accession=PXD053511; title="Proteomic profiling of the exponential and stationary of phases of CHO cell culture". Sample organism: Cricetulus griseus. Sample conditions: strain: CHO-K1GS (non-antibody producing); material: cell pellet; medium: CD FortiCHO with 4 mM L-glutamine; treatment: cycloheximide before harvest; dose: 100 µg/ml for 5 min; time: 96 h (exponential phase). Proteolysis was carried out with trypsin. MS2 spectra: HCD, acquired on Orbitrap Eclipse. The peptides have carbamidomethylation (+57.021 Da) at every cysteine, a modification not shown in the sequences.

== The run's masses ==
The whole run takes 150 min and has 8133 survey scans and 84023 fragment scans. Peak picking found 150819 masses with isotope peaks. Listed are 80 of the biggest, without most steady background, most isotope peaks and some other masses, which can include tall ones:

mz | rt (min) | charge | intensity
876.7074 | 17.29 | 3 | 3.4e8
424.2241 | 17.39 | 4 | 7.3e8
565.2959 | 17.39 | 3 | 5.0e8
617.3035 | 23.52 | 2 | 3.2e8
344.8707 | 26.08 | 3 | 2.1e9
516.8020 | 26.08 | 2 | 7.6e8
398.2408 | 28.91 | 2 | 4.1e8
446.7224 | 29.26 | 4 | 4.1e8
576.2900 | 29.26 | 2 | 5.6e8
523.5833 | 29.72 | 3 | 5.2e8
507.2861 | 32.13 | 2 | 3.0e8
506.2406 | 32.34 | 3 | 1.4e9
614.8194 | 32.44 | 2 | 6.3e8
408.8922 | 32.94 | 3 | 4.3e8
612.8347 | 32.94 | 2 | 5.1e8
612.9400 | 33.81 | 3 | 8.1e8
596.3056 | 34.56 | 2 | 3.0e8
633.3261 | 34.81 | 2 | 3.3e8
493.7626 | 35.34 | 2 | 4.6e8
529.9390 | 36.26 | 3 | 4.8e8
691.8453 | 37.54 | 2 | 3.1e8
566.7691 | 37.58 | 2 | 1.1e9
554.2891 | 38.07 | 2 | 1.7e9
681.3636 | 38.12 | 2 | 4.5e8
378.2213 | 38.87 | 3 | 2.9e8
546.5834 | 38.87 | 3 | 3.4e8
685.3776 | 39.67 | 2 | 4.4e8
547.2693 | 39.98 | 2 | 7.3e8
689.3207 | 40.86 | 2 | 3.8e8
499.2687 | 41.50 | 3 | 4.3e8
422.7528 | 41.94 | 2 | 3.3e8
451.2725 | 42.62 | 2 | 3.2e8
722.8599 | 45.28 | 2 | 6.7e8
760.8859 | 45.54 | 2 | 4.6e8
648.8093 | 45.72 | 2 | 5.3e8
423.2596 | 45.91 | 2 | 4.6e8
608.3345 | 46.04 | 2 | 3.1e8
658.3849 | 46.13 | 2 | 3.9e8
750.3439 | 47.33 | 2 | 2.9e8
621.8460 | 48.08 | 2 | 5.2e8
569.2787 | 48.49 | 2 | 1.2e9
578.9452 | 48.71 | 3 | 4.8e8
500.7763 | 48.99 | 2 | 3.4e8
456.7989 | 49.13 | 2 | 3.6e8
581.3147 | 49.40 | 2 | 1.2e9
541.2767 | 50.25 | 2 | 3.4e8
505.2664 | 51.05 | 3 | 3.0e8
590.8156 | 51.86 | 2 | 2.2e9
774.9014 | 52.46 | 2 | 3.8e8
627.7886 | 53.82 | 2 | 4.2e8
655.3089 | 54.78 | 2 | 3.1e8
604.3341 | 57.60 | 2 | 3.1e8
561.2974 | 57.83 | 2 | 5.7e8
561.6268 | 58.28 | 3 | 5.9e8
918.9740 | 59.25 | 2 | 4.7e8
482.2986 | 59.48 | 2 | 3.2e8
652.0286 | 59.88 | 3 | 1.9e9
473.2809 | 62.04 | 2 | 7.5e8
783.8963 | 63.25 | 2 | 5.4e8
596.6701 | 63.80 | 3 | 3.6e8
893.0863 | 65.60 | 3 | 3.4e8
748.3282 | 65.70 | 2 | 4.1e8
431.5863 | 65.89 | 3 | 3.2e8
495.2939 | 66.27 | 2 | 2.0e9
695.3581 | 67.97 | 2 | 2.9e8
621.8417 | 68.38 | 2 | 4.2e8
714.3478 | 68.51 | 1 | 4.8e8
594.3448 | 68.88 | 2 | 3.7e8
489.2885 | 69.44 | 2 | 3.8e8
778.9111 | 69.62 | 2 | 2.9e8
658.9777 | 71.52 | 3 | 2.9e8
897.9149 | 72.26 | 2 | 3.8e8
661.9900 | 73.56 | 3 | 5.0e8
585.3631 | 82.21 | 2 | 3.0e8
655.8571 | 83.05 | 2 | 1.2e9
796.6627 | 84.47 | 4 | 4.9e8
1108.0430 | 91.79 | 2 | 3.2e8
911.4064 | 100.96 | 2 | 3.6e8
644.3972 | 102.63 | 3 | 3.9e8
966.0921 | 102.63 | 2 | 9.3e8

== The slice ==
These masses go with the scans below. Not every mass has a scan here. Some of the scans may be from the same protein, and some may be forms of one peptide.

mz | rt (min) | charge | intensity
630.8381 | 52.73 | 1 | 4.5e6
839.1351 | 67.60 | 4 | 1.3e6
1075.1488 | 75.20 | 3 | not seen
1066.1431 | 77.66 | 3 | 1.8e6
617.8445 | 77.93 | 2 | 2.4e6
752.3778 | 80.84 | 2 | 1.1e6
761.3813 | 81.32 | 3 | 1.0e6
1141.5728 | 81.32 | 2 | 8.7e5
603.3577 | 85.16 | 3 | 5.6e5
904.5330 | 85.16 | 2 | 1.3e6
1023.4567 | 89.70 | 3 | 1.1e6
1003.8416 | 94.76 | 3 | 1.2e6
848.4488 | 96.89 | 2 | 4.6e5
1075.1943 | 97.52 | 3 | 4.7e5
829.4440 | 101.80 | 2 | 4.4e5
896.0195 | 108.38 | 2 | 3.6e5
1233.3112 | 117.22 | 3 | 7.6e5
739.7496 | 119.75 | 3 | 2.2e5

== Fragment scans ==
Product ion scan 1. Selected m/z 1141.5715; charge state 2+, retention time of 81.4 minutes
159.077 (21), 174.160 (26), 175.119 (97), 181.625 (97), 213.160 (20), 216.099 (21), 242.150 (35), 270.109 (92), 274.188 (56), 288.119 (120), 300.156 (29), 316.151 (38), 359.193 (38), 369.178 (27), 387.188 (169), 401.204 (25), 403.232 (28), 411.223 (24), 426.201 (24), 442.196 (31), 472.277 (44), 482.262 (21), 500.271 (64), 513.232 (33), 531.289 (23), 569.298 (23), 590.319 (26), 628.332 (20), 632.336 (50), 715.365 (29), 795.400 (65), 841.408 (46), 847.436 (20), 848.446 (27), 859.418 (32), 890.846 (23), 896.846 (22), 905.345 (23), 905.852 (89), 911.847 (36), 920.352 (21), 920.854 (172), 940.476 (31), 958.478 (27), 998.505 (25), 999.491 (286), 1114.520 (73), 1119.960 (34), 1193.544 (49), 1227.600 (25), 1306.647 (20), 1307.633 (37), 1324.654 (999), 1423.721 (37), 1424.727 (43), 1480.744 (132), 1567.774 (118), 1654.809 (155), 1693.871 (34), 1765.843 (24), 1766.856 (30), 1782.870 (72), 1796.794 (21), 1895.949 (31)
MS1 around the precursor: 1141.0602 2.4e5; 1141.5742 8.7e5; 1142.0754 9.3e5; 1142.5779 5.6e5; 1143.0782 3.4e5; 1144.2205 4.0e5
Matched peaks:
1324.65,y11
999.49,y8
387.19,b4
1654.81,y15
1480.74,y13
288.12,b3
1567.77,y14
175.12,y1
270.11,b3-H2O
1114.52,y9
1782.87,y16
795.40,y6
500.27,b5
274.19,y2
632.34,y5
841.41,b9-H2O
472.28,a5
1424.73,y12 M+1
316.15,internal SEV
359.19,a4
1307.63,y11-NH3
1423.72,y12
242.15,internal LQ
859.42,b9
1895.95,y17
940.48,b10-H2O
1766.86,y16-NH3 M+1
715.37,b7
403.23,y3
369.18,b4-H2O
958.48,b10
1227.60,y10
1765.84,y16-NH3
531.29,y4
482.26,b5-H2O
159.08,b2
216.10,internal QS
628.33,b6
213.16,internal VL
1306.65,y11-H2O
Candidate: ASEVLQSSGVPIDGFYTQEVR, 99%
Source protein: Nucleoside-triphosphatase C1orf57 (Ntpcr, G3GWZ6)

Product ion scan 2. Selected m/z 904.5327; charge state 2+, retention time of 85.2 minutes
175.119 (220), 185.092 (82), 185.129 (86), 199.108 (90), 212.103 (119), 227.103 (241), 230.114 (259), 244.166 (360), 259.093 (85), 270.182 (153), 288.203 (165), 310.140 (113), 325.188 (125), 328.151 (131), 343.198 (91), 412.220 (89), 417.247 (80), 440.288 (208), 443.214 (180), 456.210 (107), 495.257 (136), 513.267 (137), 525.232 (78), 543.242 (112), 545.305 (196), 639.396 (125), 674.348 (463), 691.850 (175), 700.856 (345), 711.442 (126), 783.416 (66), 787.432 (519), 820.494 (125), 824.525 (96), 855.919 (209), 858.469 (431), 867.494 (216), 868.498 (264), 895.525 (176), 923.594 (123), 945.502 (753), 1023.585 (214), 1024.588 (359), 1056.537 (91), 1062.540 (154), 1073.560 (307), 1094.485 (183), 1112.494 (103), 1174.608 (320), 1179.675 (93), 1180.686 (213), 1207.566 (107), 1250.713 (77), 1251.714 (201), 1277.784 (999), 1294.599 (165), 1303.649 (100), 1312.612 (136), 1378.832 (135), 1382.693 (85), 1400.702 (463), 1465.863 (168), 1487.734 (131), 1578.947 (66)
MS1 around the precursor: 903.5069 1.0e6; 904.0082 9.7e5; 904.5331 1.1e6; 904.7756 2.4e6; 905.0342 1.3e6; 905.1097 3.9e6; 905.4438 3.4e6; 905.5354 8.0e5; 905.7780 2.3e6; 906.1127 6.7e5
Matched peaks:
1277.78,y13
244.17,y2
230.11,b2
440.29,y4
895.53,prec-H2O^2
1465.86,y15
513.27,b5-H2O
1378.83,y14
711.44,y7
639.40,y13^2
325.19,b3-H2O
923.59,y9
212.10,b2-H2O
824.53,y8
343.20,b3
412.22,b4-H2O
1578.95,y16
Candidate: QTLSTPGTVVLGTIPVPK, 99%
Source protein: Nucleoside-triphosphatase C1orf57 (Ntpcr, G3GWZ6)
Likely also present: LGVMTYSDSGTLSPETQSAIEQEIR, 3+, precursor 904.78. Ions: y1 175.12, b3 270.18, y2 288.20, y3 417.25, y4 545.31, y5 674.35, y6 787.43, y7 858.47, y8 945.50, y9 1073.56, b11 1112.49, y10 1174.61, y11 1303.65, b13 1312.61, y12 1400.70, y13 1487.73

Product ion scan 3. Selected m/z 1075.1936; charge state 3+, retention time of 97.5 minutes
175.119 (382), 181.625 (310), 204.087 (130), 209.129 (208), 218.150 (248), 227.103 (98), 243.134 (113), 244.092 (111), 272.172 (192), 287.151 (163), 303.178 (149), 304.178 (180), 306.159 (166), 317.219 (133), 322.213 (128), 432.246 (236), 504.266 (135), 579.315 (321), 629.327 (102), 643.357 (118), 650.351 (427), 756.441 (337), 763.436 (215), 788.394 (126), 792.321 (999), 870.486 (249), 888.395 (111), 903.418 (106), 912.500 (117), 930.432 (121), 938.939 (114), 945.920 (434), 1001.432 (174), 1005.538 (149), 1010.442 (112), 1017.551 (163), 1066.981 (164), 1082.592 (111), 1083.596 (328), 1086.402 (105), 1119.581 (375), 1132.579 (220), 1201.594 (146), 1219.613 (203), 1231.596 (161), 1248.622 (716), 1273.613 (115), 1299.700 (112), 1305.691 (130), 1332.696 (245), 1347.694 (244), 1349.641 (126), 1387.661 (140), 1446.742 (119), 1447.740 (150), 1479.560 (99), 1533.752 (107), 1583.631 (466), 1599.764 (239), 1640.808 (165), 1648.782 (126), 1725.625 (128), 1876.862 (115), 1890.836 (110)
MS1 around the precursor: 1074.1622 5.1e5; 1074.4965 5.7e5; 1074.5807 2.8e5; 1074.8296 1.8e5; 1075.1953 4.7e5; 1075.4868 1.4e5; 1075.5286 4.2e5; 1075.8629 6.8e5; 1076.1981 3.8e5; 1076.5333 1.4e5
Matched peaks:
1248.62,y11
650.35,y6
1119.58,y10
756.44,b6
579.32,y5
870.49,b7
218.15,y2
1332.70,b11
1347.69,y12
432.25,y4
1132.58,b9
763.44,y7
1219.61,b10
304.18,b2
287.15,b2-NH3
1017.55,b8
1231.60,y11-NH3
1447.74,b12 M+1
1005.54,y9
1201.59,b10-H2O
1387.66,b24-H2O^2
317.22,y3
788.39,b13^2
1648.78,y15
930.43,b16-NH3^2
1446.74,b12
643.36,b5
1876.86,b16
938.94,b16^2
243.13,internal EL
244.09,internal NE
1533.75,y14
903.42,b15^2
227.10,internal PE
Candidate: FRPELINFDSLNEDDAVENNQLAFDVAK, 99%
Source protein: F-actin monooxygenase (Mical2, A0A9J7GS52)

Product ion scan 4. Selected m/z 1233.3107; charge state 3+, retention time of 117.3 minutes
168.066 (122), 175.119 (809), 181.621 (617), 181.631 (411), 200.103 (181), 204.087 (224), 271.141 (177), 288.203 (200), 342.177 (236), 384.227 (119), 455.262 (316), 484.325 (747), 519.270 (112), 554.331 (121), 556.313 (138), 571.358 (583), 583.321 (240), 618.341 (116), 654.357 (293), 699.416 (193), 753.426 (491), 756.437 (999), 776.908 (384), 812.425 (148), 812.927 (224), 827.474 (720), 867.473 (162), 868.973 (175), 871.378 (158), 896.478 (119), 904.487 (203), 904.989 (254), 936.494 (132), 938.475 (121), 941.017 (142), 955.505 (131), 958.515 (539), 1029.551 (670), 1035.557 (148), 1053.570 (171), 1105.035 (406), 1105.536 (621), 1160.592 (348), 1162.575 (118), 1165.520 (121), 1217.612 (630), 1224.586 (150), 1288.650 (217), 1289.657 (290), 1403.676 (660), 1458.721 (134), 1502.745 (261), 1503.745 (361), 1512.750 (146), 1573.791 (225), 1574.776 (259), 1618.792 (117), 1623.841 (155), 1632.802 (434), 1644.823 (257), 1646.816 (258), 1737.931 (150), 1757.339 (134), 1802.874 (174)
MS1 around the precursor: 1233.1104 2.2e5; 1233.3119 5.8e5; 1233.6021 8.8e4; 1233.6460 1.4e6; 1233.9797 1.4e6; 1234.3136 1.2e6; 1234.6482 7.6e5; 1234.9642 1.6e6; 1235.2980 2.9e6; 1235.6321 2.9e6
Matched peaks:
756.44,y7
175.12,y1
484.33,y4
827.47,y8
1029.55,y10
1403.68,y14
1217.61,y12
571.36,y5
958.52,y9
753.43,b8
1160.59,y11
455.26,b5
654.36,b7
1289.66,y13 M+1
583.32,b6
342.18,b4
1288.65,y13
288.20,y2
699.42,y6
200.10,b2
271.14,b3
1053.57,b11
867.47,b9
1623.84,b17
1035.56,b11-H2O
936.49,b10-H2O
554.33,y5-NH3
384.23,internal QAAL
Candidate: AQAALQAVNSVQSGNLALAASAAALDAGMAMAGQSPVLR selected as M+3, 99%
Source protein: a variant or close relative of Polypyrimidine tract-binding protein 1 (LOC113838085, A0A8C2LBW3)

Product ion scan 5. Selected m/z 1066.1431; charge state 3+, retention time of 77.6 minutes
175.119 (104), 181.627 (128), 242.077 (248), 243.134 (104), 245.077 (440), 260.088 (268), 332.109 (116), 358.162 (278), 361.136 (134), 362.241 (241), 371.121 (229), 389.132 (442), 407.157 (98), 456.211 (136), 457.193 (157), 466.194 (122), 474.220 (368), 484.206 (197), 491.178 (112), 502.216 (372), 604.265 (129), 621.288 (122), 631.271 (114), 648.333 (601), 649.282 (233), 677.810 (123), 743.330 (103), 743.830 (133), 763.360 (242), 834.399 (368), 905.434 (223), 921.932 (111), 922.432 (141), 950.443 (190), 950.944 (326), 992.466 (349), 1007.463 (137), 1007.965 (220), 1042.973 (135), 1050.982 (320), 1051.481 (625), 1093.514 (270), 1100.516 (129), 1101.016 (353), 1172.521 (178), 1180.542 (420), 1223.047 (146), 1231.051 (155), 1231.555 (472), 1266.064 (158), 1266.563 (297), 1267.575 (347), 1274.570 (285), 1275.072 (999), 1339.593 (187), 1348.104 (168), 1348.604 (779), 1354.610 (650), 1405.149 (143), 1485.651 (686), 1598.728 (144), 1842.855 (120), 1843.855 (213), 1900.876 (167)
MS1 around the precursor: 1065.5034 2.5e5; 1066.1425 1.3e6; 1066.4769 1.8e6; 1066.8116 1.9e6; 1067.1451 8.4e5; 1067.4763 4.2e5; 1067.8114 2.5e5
Matched peaks:
1485.65,y15
1354.61,y14
1051.48,y21^2 M+1
648.33,y6
389.13,b4
245.08,internal DE
1180.54,y12
502.22,b5
834.40,y8
474.22,a5
992.47,y10
1267.58,y13
950.94,y19^2 M+1
1050.98,y21^2
1266.56,y25-NH3^2 M+1
1274.57,y25^2
358.16,internal DEL
1093.51,y11
260.09,b3
242.08,b3-H2O
763.36,y7
362.24,y3
649.28,b6
371.12,b4-H2O
905.43,y9
1007.97,y20^2 M+1
1843.86,y18 M+1
484.21,b5-H2O
950.44,y19^2
1339.59,y26-NH3^2
1348.10,y26^2
1266.06,y25-NH3^2
1231.05,y24^2
1598.73,y16
922.43,y18^2 M+1
1007.46,y20^2
361.14,a4
743.83,y15^2 M+1
1100.52,y22^2
181.63,y3^2
677.81,y14^2
621.29,a6
1842.86,y18
332.11,internal SDE
631.27,b6-H2O
921.93,y18^2
243.13,internal EL
743.33,y15^2
Candidate: GSDELFSTCVSNGPFIMSSSTSAAN[+0.9840]GNDSKK, 99%
Source protein: Polypyrimidine tract-binding protein 1 (LOC113838085, A0A8C2LBW3)

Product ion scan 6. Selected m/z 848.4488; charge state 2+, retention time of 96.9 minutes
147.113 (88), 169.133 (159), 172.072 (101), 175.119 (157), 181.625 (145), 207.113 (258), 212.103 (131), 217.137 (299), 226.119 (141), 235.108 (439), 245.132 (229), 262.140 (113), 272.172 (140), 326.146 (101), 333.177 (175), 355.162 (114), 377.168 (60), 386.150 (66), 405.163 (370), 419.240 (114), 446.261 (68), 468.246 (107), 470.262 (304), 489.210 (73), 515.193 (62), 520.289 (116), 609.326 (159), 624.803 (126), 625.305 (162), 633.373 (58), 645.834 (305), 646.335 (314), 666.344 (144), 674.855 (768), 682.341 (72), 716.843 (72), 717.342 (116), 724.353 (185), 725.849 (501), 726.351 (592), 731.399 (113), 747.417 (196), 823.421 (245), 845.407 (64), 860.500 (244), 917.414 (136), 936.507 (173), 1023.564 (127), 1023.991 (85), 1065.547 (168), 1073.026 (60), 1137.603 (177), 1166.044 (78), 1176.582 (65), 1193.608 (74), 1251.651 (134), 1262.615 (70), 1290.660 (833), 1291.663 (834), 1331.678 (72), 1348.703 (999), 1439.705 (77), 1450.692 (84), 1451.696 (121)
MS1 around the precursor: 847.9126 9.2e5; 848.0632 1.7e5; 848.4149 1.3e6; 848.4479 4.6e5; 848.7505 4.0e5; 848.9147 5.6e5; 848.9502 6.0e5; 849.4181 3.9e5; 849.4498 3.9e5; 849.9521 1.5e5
Matched peaks:
1348.70,y11
674.86,y11^2
235.11,b2
207.11,a2
860.50,y7
747.42,y6
1137.60,y9
175.12,y1
666.34,y11-NH3^2
272.17,y2
1251.65,y10
1023.56,y8
520.29,y4
419.24,y3
731.40,y12^2
326.15,internal PNN
489.21,internal PNNY
1331.68,y11-NH3
633.37,y5
Candidate: SFIPNNYLNLTFPR, 99%
Source protein: F-actin monooxygenase (Mical2, A0A9J7GS52)
Likely also present: LMCPQEIVDYIADK, 2+, precursor 847.91. Ions: y1 147.11, b2 245.13, y2 262.14, y3 333.18, b3 405.16, y4 446.26, y5 609.33, y6 724.35, y7 823.42, y8 936.51, y9 1065.55, y10 1193.61, y11 1290.66, y12 1450.69

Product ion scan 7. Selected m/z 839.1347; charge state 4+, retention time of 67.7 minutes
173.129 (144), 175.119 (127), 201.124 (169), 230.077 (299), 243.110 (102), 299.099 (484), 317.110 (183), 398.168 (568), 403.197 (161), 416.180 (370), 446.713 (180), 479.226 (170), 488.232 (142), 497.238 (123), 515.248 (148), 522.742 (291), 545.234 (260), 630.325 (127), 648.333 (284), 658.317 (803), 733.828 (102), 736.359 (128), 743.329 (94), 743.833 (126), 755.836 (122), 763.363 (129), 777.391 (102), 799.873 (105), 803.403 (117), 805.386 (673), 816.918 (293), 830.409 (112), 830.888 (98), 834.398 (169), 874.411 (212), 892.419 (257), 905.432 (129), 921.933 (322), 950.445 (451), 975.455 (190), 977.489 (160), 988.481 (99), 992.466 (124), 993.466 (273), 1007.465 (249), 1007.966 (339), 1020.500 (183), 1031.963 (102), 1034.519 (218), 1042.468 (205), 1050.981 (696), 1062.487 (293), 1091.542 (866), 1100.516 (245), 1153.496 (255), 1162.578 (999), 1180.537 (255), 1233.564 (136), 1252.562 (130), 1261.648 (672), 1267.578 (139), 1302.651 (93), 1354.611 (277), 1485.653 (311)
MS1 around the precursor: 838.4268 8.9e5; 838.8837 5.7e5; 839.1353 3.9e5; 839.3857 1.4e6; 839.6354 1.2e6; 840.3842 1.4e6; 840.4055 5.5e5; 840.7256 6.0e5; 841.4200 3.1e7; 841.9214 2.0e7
Matched peaks:
658.32,b6
1050.98,y21^2
805.39,b7
299.10,internal NDS-H2O
950.45,y19^2
1007.97,y20^2 M+1
921.93,y18^2
1485.65,y15
230.08,internal ND
648.33,y6
1354.61,y14
993.47,b9
545.23,b5
892.42,b8
1180.54,y12
1153.50,b10
1007.47,y20^2
1100.52,y22^2
874.41,b8-H2O
1042.47,y21-NH3^2
975.46,b9-H2O
317.11,internal NDS
446.71,b8^2
834.40,y8
403.20,b7^2
488.23,b9-H2O^2
1267.58,y13
1252.56,b11
763.36,y7
905.43,y9
630.33,y6-H2O
743.83,y15^2 M+1
992.47,y10
497.24,b9^2
755.84,b14^2
799.87,y16^2
777.39,a7
743.33,y15^2
Candidate: RGSDELFSTCVSNGPFIMSSSTSAAN[+0.9840]GNDSKK selected as M+1, 90%
Source protein: Polypyrimidine tract-binding protein 1 (LOC113838085, A0A8C2LBW3)

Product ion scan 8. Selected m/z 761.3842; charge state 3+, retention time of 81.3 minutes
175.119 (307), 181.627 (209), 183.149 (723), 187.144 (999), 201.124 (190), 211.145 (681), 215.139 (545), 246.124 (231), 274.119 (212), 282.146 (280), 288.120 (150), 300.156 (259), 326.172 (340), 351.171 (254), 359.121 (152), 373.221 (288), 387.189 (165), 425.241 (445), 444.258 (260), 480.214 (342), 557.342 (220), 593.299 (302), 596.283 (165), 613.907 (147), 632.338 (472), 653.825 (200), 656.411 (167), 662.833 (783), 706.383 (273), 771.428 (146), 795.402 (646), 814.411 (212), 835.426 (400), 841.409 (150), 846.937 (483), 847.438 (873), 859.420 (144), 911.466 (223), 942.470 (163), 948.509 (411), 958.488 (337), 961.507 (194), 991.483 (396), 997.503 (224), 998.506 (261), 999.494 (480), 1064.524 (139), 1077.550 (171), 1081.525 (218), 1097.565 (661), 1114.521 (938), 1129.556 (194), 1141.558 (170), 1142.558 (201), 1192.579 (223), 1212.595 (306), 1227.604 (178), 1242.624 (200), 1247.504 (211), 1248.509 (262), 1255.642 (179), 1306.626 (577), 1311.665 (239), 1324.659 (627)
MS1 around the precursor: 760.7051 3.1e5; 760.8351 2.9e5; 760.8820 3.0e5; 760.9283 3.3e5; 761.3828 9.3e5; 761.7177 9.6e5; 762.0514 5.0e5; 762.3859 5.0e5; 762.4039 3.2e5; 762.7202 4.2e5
Same neutral mass as scan 1, in a different charge state and at about the same time. The peaks in common include scan 1's b10, y1, y5, y6, y8, y9, y10 and y11.
Matched peaks:
1114.52,y9
662.83,y11^2
795.40,y6
1324.66,y11
999.49,y8
632.34,y5
425.24,internal VPID
326.17,internal PID
958.49,b10
175.12,y1
653.83,y11-H2O^2
1227.60,y10
387.19,b4
942.47,y7
288.12,b3
841.41,b9-H2O
859.42,b9
Candidate: ASEVLQSSGVPIDGFYTQEVR, 99%
Source protein: Nucleoside-triphosphatase C1orf57 (Ntpcr, G3GWZ6)

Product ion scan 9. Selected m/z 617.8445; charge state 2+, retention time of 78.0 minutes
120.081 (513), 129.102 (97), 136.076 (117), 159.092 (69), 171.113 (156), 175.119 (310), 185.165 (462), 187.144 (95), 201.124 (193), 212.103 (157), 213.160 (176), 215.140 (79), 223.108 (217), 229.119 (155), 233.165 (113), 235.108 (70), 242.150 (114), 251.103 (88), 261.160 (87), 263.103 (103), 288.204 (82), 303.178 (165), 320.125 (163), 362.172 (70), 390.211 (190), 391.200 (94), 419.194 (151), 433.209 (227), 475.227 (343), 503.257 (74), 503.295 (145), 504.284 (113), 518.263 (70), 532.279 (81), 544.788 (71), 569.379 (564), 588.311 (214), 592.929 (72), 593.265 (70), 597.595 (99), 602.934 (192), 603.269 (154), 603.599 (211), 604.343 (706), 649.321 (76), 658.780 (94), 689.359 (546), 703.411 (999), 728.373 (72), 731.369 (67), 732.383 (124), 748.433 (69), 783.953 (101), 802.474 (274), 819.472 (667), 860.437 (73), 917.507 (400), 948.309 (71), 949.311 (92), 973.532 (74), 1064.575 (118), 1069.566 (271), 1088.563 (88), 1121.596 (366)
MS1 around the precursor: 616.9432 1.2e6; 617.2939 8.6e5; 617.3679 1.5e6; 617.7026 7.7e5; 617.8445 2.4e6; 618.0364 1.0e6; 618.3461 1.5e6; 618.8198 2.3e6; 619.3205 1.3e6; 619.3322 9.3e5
Matched peaks:
703.41,y7
604.34,y6
120.08,Imm-F
917.51,y9
1121.60,y11
175.12,y1
802.47,y8
433.21,b4
390.21,y4
303.18,y3
320.13,internal GFD
171.11,b2
419.19,internal GFDV
503.30,y5
1064.58,y10
504.28,a5
532.28,b5
362.17,internal FDV
Candidate: IGFDVVTLSGAR, 99%
Source protein: Nucleoside-triphosphatase C1orf57 (Ntpcr, G3GWZ6)

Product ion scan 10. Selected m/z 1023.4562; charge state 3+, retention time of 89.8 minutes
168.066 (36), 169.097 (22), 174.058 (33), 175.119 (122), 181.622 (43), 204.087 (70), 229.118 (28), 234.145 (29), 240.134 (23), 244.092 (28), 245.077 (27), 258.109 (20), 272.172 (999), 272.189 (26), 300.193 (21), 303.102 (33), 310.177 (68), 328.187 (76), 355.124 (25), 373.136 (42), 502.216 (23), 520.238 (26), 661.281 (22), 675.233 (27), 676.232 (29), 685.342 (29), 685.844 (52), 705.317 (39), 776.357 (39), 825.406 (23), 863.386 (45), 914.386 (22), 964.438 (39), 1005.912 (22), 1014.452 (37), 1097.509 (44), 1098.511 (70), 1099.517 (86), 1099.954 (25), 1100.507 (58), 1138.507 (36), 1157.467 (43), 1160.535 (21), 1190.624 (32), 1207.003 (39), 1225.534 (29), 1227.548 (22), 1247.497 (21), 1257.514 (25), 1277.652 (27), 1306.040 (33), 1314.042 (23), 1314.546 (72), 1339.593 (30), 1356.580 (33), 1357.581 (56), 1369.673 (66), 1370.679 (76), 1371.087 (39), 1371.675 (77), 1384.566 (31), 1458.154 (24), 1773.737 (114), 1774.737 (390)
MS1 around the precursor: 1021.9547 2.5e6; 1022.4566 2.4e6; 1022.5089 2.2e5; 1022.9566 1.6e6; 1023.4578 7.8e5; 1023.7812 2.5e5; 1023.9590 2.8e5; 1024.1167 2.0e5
Matched peaks:
1357.58,y14 M+1
863.39,y9
705.32,y7
776.36,y8
964.44,y10
1138.51,y12
1356.58,y14
1225.53,y13
234.15,y2
520.24,y5
502.22,b5
Candidate: GSDELFSTCVSNGPFIMSSSTSAANGNDSK selected as M+1, 80% / GSDELFSTCVSN[+0.9840]GPFIMSSSTSAANGNDSK, 10%
A deamidated peptide is hard to tell from a heavier isotope of the unmodified one.
Source protein: Polypyrimidine tract-binding protein 1 (LOC113838085, A0A8C2LBW3)

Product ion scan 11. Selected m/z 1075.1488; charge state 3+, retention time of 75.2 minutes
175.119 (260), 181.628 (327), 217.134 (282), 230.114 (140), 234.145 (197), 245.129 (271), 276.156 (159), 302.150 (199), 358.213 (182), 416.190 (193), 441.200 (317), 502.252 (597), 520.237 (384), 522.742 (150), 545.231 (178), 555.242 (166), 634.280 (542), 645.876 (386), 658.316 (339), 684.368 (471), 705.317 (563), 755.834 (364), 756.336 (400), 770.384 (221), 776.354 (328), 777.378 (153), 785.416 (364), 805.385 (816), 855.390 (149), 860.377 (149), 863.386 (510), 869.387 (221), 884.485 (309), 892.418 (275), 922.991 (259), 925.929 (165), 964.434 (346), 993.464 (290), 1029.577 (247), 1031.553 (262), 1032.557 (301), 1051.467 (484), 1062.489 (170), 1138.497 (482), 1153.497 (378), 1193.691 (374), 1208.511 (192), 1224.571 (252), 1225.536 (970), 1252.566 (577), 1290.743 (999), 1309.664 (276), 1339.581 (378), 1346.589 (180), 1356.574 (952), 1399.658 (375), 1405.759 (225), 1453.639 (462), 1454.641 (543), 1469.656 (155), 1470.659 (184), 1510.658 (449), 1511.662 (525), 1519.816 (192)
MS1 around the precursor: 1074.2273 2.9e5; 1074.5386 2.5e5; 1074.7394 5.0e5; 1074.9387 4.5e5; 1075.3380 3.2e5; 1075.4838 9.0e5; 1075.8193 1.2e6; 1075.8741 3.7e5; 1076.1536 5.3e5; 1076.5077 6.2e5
Matched peaks:
1225.54,y13
1356.57,y14
805.39,b7
1252.57,b11
705.32,y7
1454.64,b13 M+1
634.28,y6
1511.66,b14 M+1
863.39,y9
1051.47,y11
1138.50,y12
1453.64,b13
1510.66,b14
756.34,b14^2 M+1
520.24,y5
1153.50,b10
755.83,b14^2
964.43,y10
658.32,b6
776.35,y8
993.46,b9
217.13,internal PF-CO
892.42,b8
245.13,internal PF
1224.57,a11
869.39,b16-NH3^2
302.15,internal GPF
234.15,y2
416.19,b4
1208.51,y13-NH3
1470.66,y15 M+1
358.21,internal PFI
545.23,b5
925.93,b17-NH3^2
1469.66,y15
230.11,internal SAA
Candidate: RGSDELFSTCVSNGPFIMSSSTSAANGNDSK, 99%
Source protein: Polypyrimidine tract-binding protein 1 (LOC113838085, A0A8C2LBW3)
Likely also present: AAYPDLDNPPLVVTPSQQPK, 2+, precursor 1075.56. Ions: y6 684.37, y7 785.42, b8 860.38, y8 884.49, y11 1193.69, y12 1290.74, y14 1519.82

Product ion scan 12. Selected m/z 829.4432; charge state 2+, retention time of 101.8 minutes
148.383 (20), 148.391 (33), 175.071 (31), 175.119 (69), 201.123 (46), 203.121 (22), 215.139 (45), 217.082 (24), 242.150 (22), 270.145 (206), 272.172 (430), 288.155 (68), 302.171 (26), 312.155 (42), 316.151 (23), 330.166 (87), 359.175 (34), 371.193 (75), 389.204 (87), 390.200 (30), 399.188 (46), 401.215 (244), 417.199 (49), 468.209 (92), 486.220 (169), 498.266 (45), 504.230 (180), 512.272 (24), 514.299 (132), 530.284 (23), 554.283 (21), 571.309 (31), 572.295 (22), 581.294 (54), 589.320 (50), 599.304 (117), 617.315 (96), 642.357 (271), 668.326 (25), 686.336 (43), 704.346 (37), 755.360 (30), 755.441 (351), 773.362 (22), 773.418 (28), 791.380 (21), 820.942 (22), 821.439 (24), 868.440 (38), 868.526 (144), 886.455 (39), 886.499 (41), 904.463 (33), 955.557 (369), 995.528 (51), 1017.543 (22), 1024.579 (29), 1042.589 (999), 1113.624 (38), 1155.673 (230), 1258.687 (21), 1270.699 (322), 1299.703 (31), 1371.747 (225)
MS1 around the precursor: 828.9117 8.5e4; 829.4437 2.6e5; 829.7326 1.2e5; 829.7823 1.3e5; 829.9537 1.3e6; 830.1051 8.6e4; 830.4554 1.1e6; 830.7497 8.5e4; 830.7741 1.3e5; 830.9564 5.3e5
Matched peaks:
886.50,y9
1113.62,y11
868.44,b7-NH3
359.18,b3
1299.70,y12
390.20,y4
755.36,b6-NH3
773.42,y8
316.15,y3-NH3
203.12,a2
Candidate: VMQWNILAQALGEGK, 90%
Source protein: Nocturnin (Noct, A0A9J7F552)
Likely also present: SSLTDISSLLQIEPR, 2+, precursor 829.95. Ions: b2 175.07, y1 175.12, y2 272.17, b3 288.16, b4 389.20, y3 401.22, b5 504.23, y4 514.30, b6 617.32, y5 642.36, b7 704.35, y6 755.44, b8 791.38, y7 868.53, b9 904.46, y8 955.56, b10 1017.54, y9 1042.59, y10 1155.67, b12 1258.69, y11 1270.70, y12 1371.75

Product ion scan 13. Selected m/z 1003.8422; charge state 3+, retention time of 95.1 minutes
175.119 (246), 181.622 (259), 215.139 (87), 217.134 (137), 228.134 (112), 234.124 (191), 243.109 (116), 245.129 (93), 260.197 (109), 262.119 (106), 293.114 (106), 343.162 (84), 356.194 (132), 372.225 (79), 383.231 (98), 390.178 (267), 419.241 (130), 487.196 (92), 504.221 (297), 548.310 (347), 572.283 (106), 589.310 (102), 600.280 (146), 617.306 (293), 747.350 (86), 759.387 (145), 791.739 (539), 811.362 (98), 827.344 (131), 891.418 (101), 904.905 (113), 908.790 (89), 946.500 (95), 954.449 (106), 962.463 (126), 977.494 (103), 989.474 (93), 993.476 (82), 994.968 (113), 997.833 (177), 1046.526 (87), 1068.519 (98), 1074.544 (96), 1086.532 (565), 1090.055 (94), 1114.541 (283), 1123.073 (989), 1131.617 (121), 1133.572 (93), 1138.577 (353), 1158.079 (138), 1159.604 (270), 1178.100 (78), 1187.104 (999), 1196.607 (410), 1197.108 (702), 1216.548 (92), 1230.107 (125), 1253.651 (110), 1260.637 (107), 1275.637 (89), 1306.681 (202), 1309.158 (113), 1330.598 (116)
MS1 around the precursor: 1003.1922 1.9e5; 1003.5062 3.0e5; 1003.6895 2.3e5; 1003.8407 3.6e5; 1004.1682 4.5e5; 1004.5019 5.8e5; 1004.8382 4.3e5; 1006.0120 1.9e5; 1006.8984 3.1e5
Matched peaks:
1187.10,y22-H2O^2
1086.53,y10
504.22,b4
617.31,b5
390.18,b3
234.12,a2
600.28,b5-NH3
356.19,internal QNI
260.20,y2
262.12,b2
589.31,a5
1068.52,y10-H2O
989.47,y9
487.20,b4-NH3
747.35,b6-NH3
Candidate: NFQNIFPPSPTLHLSN[+0.9840]IPPSVSEDDLK selected as M+2, 85%
Source protein: a variant or close relative of Polypyrimidine tract-binding protein 1 (LOC113838085, A0A8C2LBW3)

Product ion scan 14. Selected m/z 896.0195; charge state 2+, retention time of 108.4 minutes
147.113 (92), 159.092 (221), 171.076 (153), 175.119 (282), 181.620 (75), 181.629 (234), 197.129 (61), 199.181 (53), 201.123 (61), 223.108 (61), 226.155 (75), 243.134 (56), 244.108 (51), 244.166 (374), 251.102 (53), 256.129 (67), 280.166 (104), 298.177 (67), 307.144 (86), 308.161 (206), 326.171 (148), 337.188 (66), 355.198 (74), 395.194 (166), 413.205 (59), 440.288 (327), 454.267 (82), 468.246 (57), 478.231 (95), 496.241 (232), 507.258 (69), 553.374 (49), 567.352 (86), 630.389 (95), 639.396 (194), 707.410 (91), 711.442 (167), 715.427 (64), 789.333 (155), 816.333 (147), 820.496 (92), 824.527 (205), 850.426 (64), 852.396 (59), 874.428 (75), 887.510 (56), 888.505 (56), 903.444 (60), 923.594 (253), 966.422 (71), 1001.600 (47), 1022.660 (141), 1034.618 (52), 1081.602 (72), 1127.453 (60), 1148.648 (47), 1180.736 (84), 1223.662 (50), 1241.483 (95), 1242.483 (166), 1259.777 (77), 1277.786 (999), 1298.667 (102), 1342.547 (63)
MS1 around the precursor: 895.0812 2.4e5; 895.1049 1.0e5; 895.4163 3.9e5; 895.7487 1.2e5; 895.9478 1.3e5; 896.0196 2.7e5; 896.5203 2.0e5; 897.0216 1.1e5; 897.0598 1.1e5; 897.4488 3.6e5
Relative to scan 2, the neutral mass is about 17.03 Da lighter. Shared peaks include scan 2's y2, y4, y7, y8, y9, y13 and y13^2. Shifted by that mass: that scan's b3 to 326.17.
Matched peaks:
1277.79,y13
244.17,y2
440.29,y4
923.59,y9
496.24,b5-H2O
308.16,b3-H2O
824.53,y8
639.40,y13^2
711.44,y7
395.19,b4-H2O
326.17,b3
1022.66,y10
630.39,y13-H2O^2
147.11,y1
567.35,internal PGTVVL
1180.74,y12
454.27,internal PGTVV
1259.78,y13-H2O
226.16,y2-H2O
355.20,internal PGTV
256.13,internal TPG
298.18,a3
850.43,b9-H2O
201.12,internal LS
197.13,internal PV
413.21,b4
887.51,prec-NH3^2
553.37,y5
Candidate: [-17.0265]-QTLSTPGTVVLGTIPVPK, 99%
Source protein: Nucleoside-triphosphatase C1orf57 (Ntpcr, G3GWZ6)

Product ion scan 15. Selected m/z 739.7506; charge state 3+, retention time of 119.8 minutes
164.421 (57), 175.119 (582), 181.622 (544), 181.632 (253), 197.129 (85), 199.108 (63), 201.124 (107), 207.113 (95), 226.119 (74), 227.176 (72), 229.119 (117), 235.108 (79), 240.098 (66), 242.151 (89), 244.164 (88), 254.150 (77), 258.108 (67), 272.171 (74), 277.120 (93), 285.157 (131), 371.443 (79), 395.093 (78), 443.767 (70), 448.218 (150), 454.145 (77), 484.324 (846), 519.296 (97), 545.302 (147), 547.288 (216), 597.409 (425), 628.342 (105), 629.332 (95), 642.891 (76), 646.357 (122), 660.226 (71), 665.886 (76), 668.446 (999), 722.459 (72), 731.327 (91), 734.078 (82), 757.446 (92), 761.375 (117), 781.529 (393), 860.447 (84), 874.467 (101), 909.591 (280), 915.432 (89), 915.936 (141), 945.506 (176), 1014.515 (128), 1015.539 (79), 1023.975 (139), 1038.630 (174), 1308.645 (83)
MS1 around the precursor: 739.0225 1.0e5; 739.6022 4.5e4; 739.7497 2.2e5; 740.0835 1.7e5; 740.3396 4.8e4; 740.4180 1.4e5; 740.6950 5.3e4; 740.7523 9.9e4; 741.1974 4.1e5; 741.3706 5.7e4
Matched peaks:
668.45,y6
484.32,y4
175.12,y1
597.41,y5
781.53,y7
909.59,y8
547.29,b5
945.51,b9
1038.63,y9
448.22,b4
285.16,b3
646.36,b6
229.12,internal DL
201.12,internal DL-CO
628.34,b6-H2O
874.47,b8
519.30,a5
629.33,b6-NH3
207.11,internal SF-CO
277.12,internal FE
242.15,internal QL
197.13,internal PV
1308.65,b12
734.08,prec-NH3^3
235.11,internal SF
258.11,internal EQ
240.10,internal EQ-H2O
Candidate: VGQYVVDLASFEQLALPVLR, 99%
Source protein: Nucleoside-triphosphatase C1orf57 (Ntpcr, G3GWZ6)

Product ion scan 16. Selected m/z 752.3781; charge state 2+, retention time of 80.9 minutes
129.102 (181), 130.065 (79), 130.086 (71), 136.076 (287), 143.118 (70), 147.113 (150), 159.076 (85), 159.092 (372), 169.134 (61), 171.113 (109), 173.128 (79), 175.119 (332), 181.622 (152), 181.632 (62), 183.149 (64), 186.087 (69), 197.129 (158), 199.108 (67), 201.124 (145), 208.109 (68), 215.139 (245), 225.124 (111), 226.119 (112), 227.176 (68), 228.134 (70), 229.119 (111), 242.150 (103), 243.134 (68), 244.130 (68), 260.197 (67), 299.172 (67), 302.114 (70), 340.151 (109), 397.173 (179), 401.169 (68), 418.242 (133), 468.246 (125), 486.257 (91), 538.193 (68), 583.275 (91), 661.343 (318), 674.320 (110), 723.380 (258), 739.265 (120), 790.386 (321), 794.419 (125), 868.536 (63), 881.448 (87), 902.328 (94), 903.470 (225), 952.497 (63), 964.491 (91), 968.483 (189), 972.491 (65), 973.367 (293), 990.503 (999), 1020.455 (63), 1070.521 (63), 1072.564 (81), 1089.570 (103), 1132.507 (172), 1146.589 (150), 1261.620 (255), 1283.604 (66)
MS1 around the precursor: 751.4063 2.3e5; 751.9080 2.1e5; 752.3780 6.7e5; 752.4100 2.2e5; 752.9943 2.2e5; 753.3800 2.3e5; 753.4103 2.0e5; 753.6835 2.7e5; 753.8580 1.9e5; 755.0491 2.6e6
Matched peaks:
990.50,y9
159.09,Imm-W
175.12,y1
790.39,y7
661.34,y6
1261.62,y12
215.14,a2
903.47,y8
397.17,b4-H2O
1146.59,y11
201.12,internal SL
418.24,y4
226.12,internal GVS-H2O
225.12,b2-H2O
229.12,internal LD
340.15,b3-H2O
1089.57,y10
583.28,b6-H2O
173.13,internal SL-CO
244.13,internal GVS
243.13,b2
972.49,y9-H2O
Candidate: ELDGVSLEGWGSVR, 99%
Source protein: F-actin monooxygenase (Mical2, A0A9J7GS52)

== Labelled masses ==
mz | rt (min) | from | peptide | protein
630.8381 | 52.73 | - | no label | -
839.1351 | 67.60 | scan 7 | RGSDELFSTCVSNGPFIMSSSTSAAN[+0.9840]GNDSKK selected as M+1 | Polypyrimidine tract-binding protein 1 (A0A8C2LBW3)
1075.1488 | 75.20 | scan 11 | RGSDELFSTCVSNGPFIMSSSTSAANGNDSK | Polypyrimidine tract-binding protein 1 (A0A8C2LBW3)
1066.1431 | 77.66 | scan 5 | GSDELFSTCVSNGPFIMSSSTSAAN[+0.9840]GNDSKK | Polypyrimidine tract-binding protein 1 (A0A8C2LBW3)
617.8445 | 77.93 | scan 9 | IGFDVVTLSGAR | Ntpcr
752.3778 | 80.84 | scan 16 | ELDGVSLEGWGSVR | Mical2
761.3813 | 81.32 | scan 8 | ASEVLQSSGVPIDGFYTQEVR | Ntpcr
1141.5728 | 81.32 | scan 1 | ASEVLQSSGVPIDGFYTQEVR | Ntpcr
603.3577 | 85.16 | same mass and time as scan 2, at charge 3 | QTLSTPGTVVLGTIPVPK | Ntpcr
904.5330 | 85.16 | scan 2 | QTLSTPGTVVLGTIPVPK | Ntpcr
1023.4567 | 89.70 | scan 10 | GSDELFSTCVSNGPFIMSSSTSAANGNDSK selected as M+1 (uncertain) | Polypyrimidine tract-binding protein 1 (A0A8C2LBW3)
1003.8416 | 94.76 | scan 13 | NFQNIFPPSPTLHLSN[+0.9840]IPPSVSEDDLK selected as M+2 | a variant or close relative of Polypyrimidine tract-binding protein 1 (A0A8C2LBW3)
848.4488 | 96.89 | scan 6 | SFIPNNYLNLTFPR | Mical2
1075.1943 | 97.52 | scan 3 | FRPELINFDSLNEDDAVENNQLAFDVAK | Mical2
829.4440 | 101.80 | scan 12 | VMQWNILAQALGEGK | Noct
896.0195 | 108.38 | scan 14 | [-17.0265]-QTLSTPGTVVLGTIPVPK | Ntpcr
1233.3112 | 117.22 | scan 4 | AQAALQAVNSVQSGNLALAASAAALDAGMAMAGQSPVLR selected as M+3 | a variant or close relative of Polypyrimidine tract-binding protein 1 (A0A8C2LBW3)
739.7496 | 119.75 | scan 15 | VGQYVVDLASFEQLALPVLR | Ntpcr

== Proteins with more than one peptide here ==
- Scans 1, 2, 8, 9, 14 and 15: 4 peptides of Nucleoside-triphosphatase C1orf57 (Ntpcr, G3GWZ6). These scans cover residues 22-42, 48-59, 78-97 and 131-148 of its 190 residues.
- Scans 3, 6 and 16: 3 peptides of F-actin monooxygenase (Mical2, A0A9J7GS52). These scans cover residues 492-505, 558-585 and 647-660 of its 1186 residues.
- Scans 4, 5, 7, 10, 11 and 13: 6 peptides of Polypyrimidine tract-binding protein 1 (LOC113838085, A0A8C2LBW3) or of its close relatives.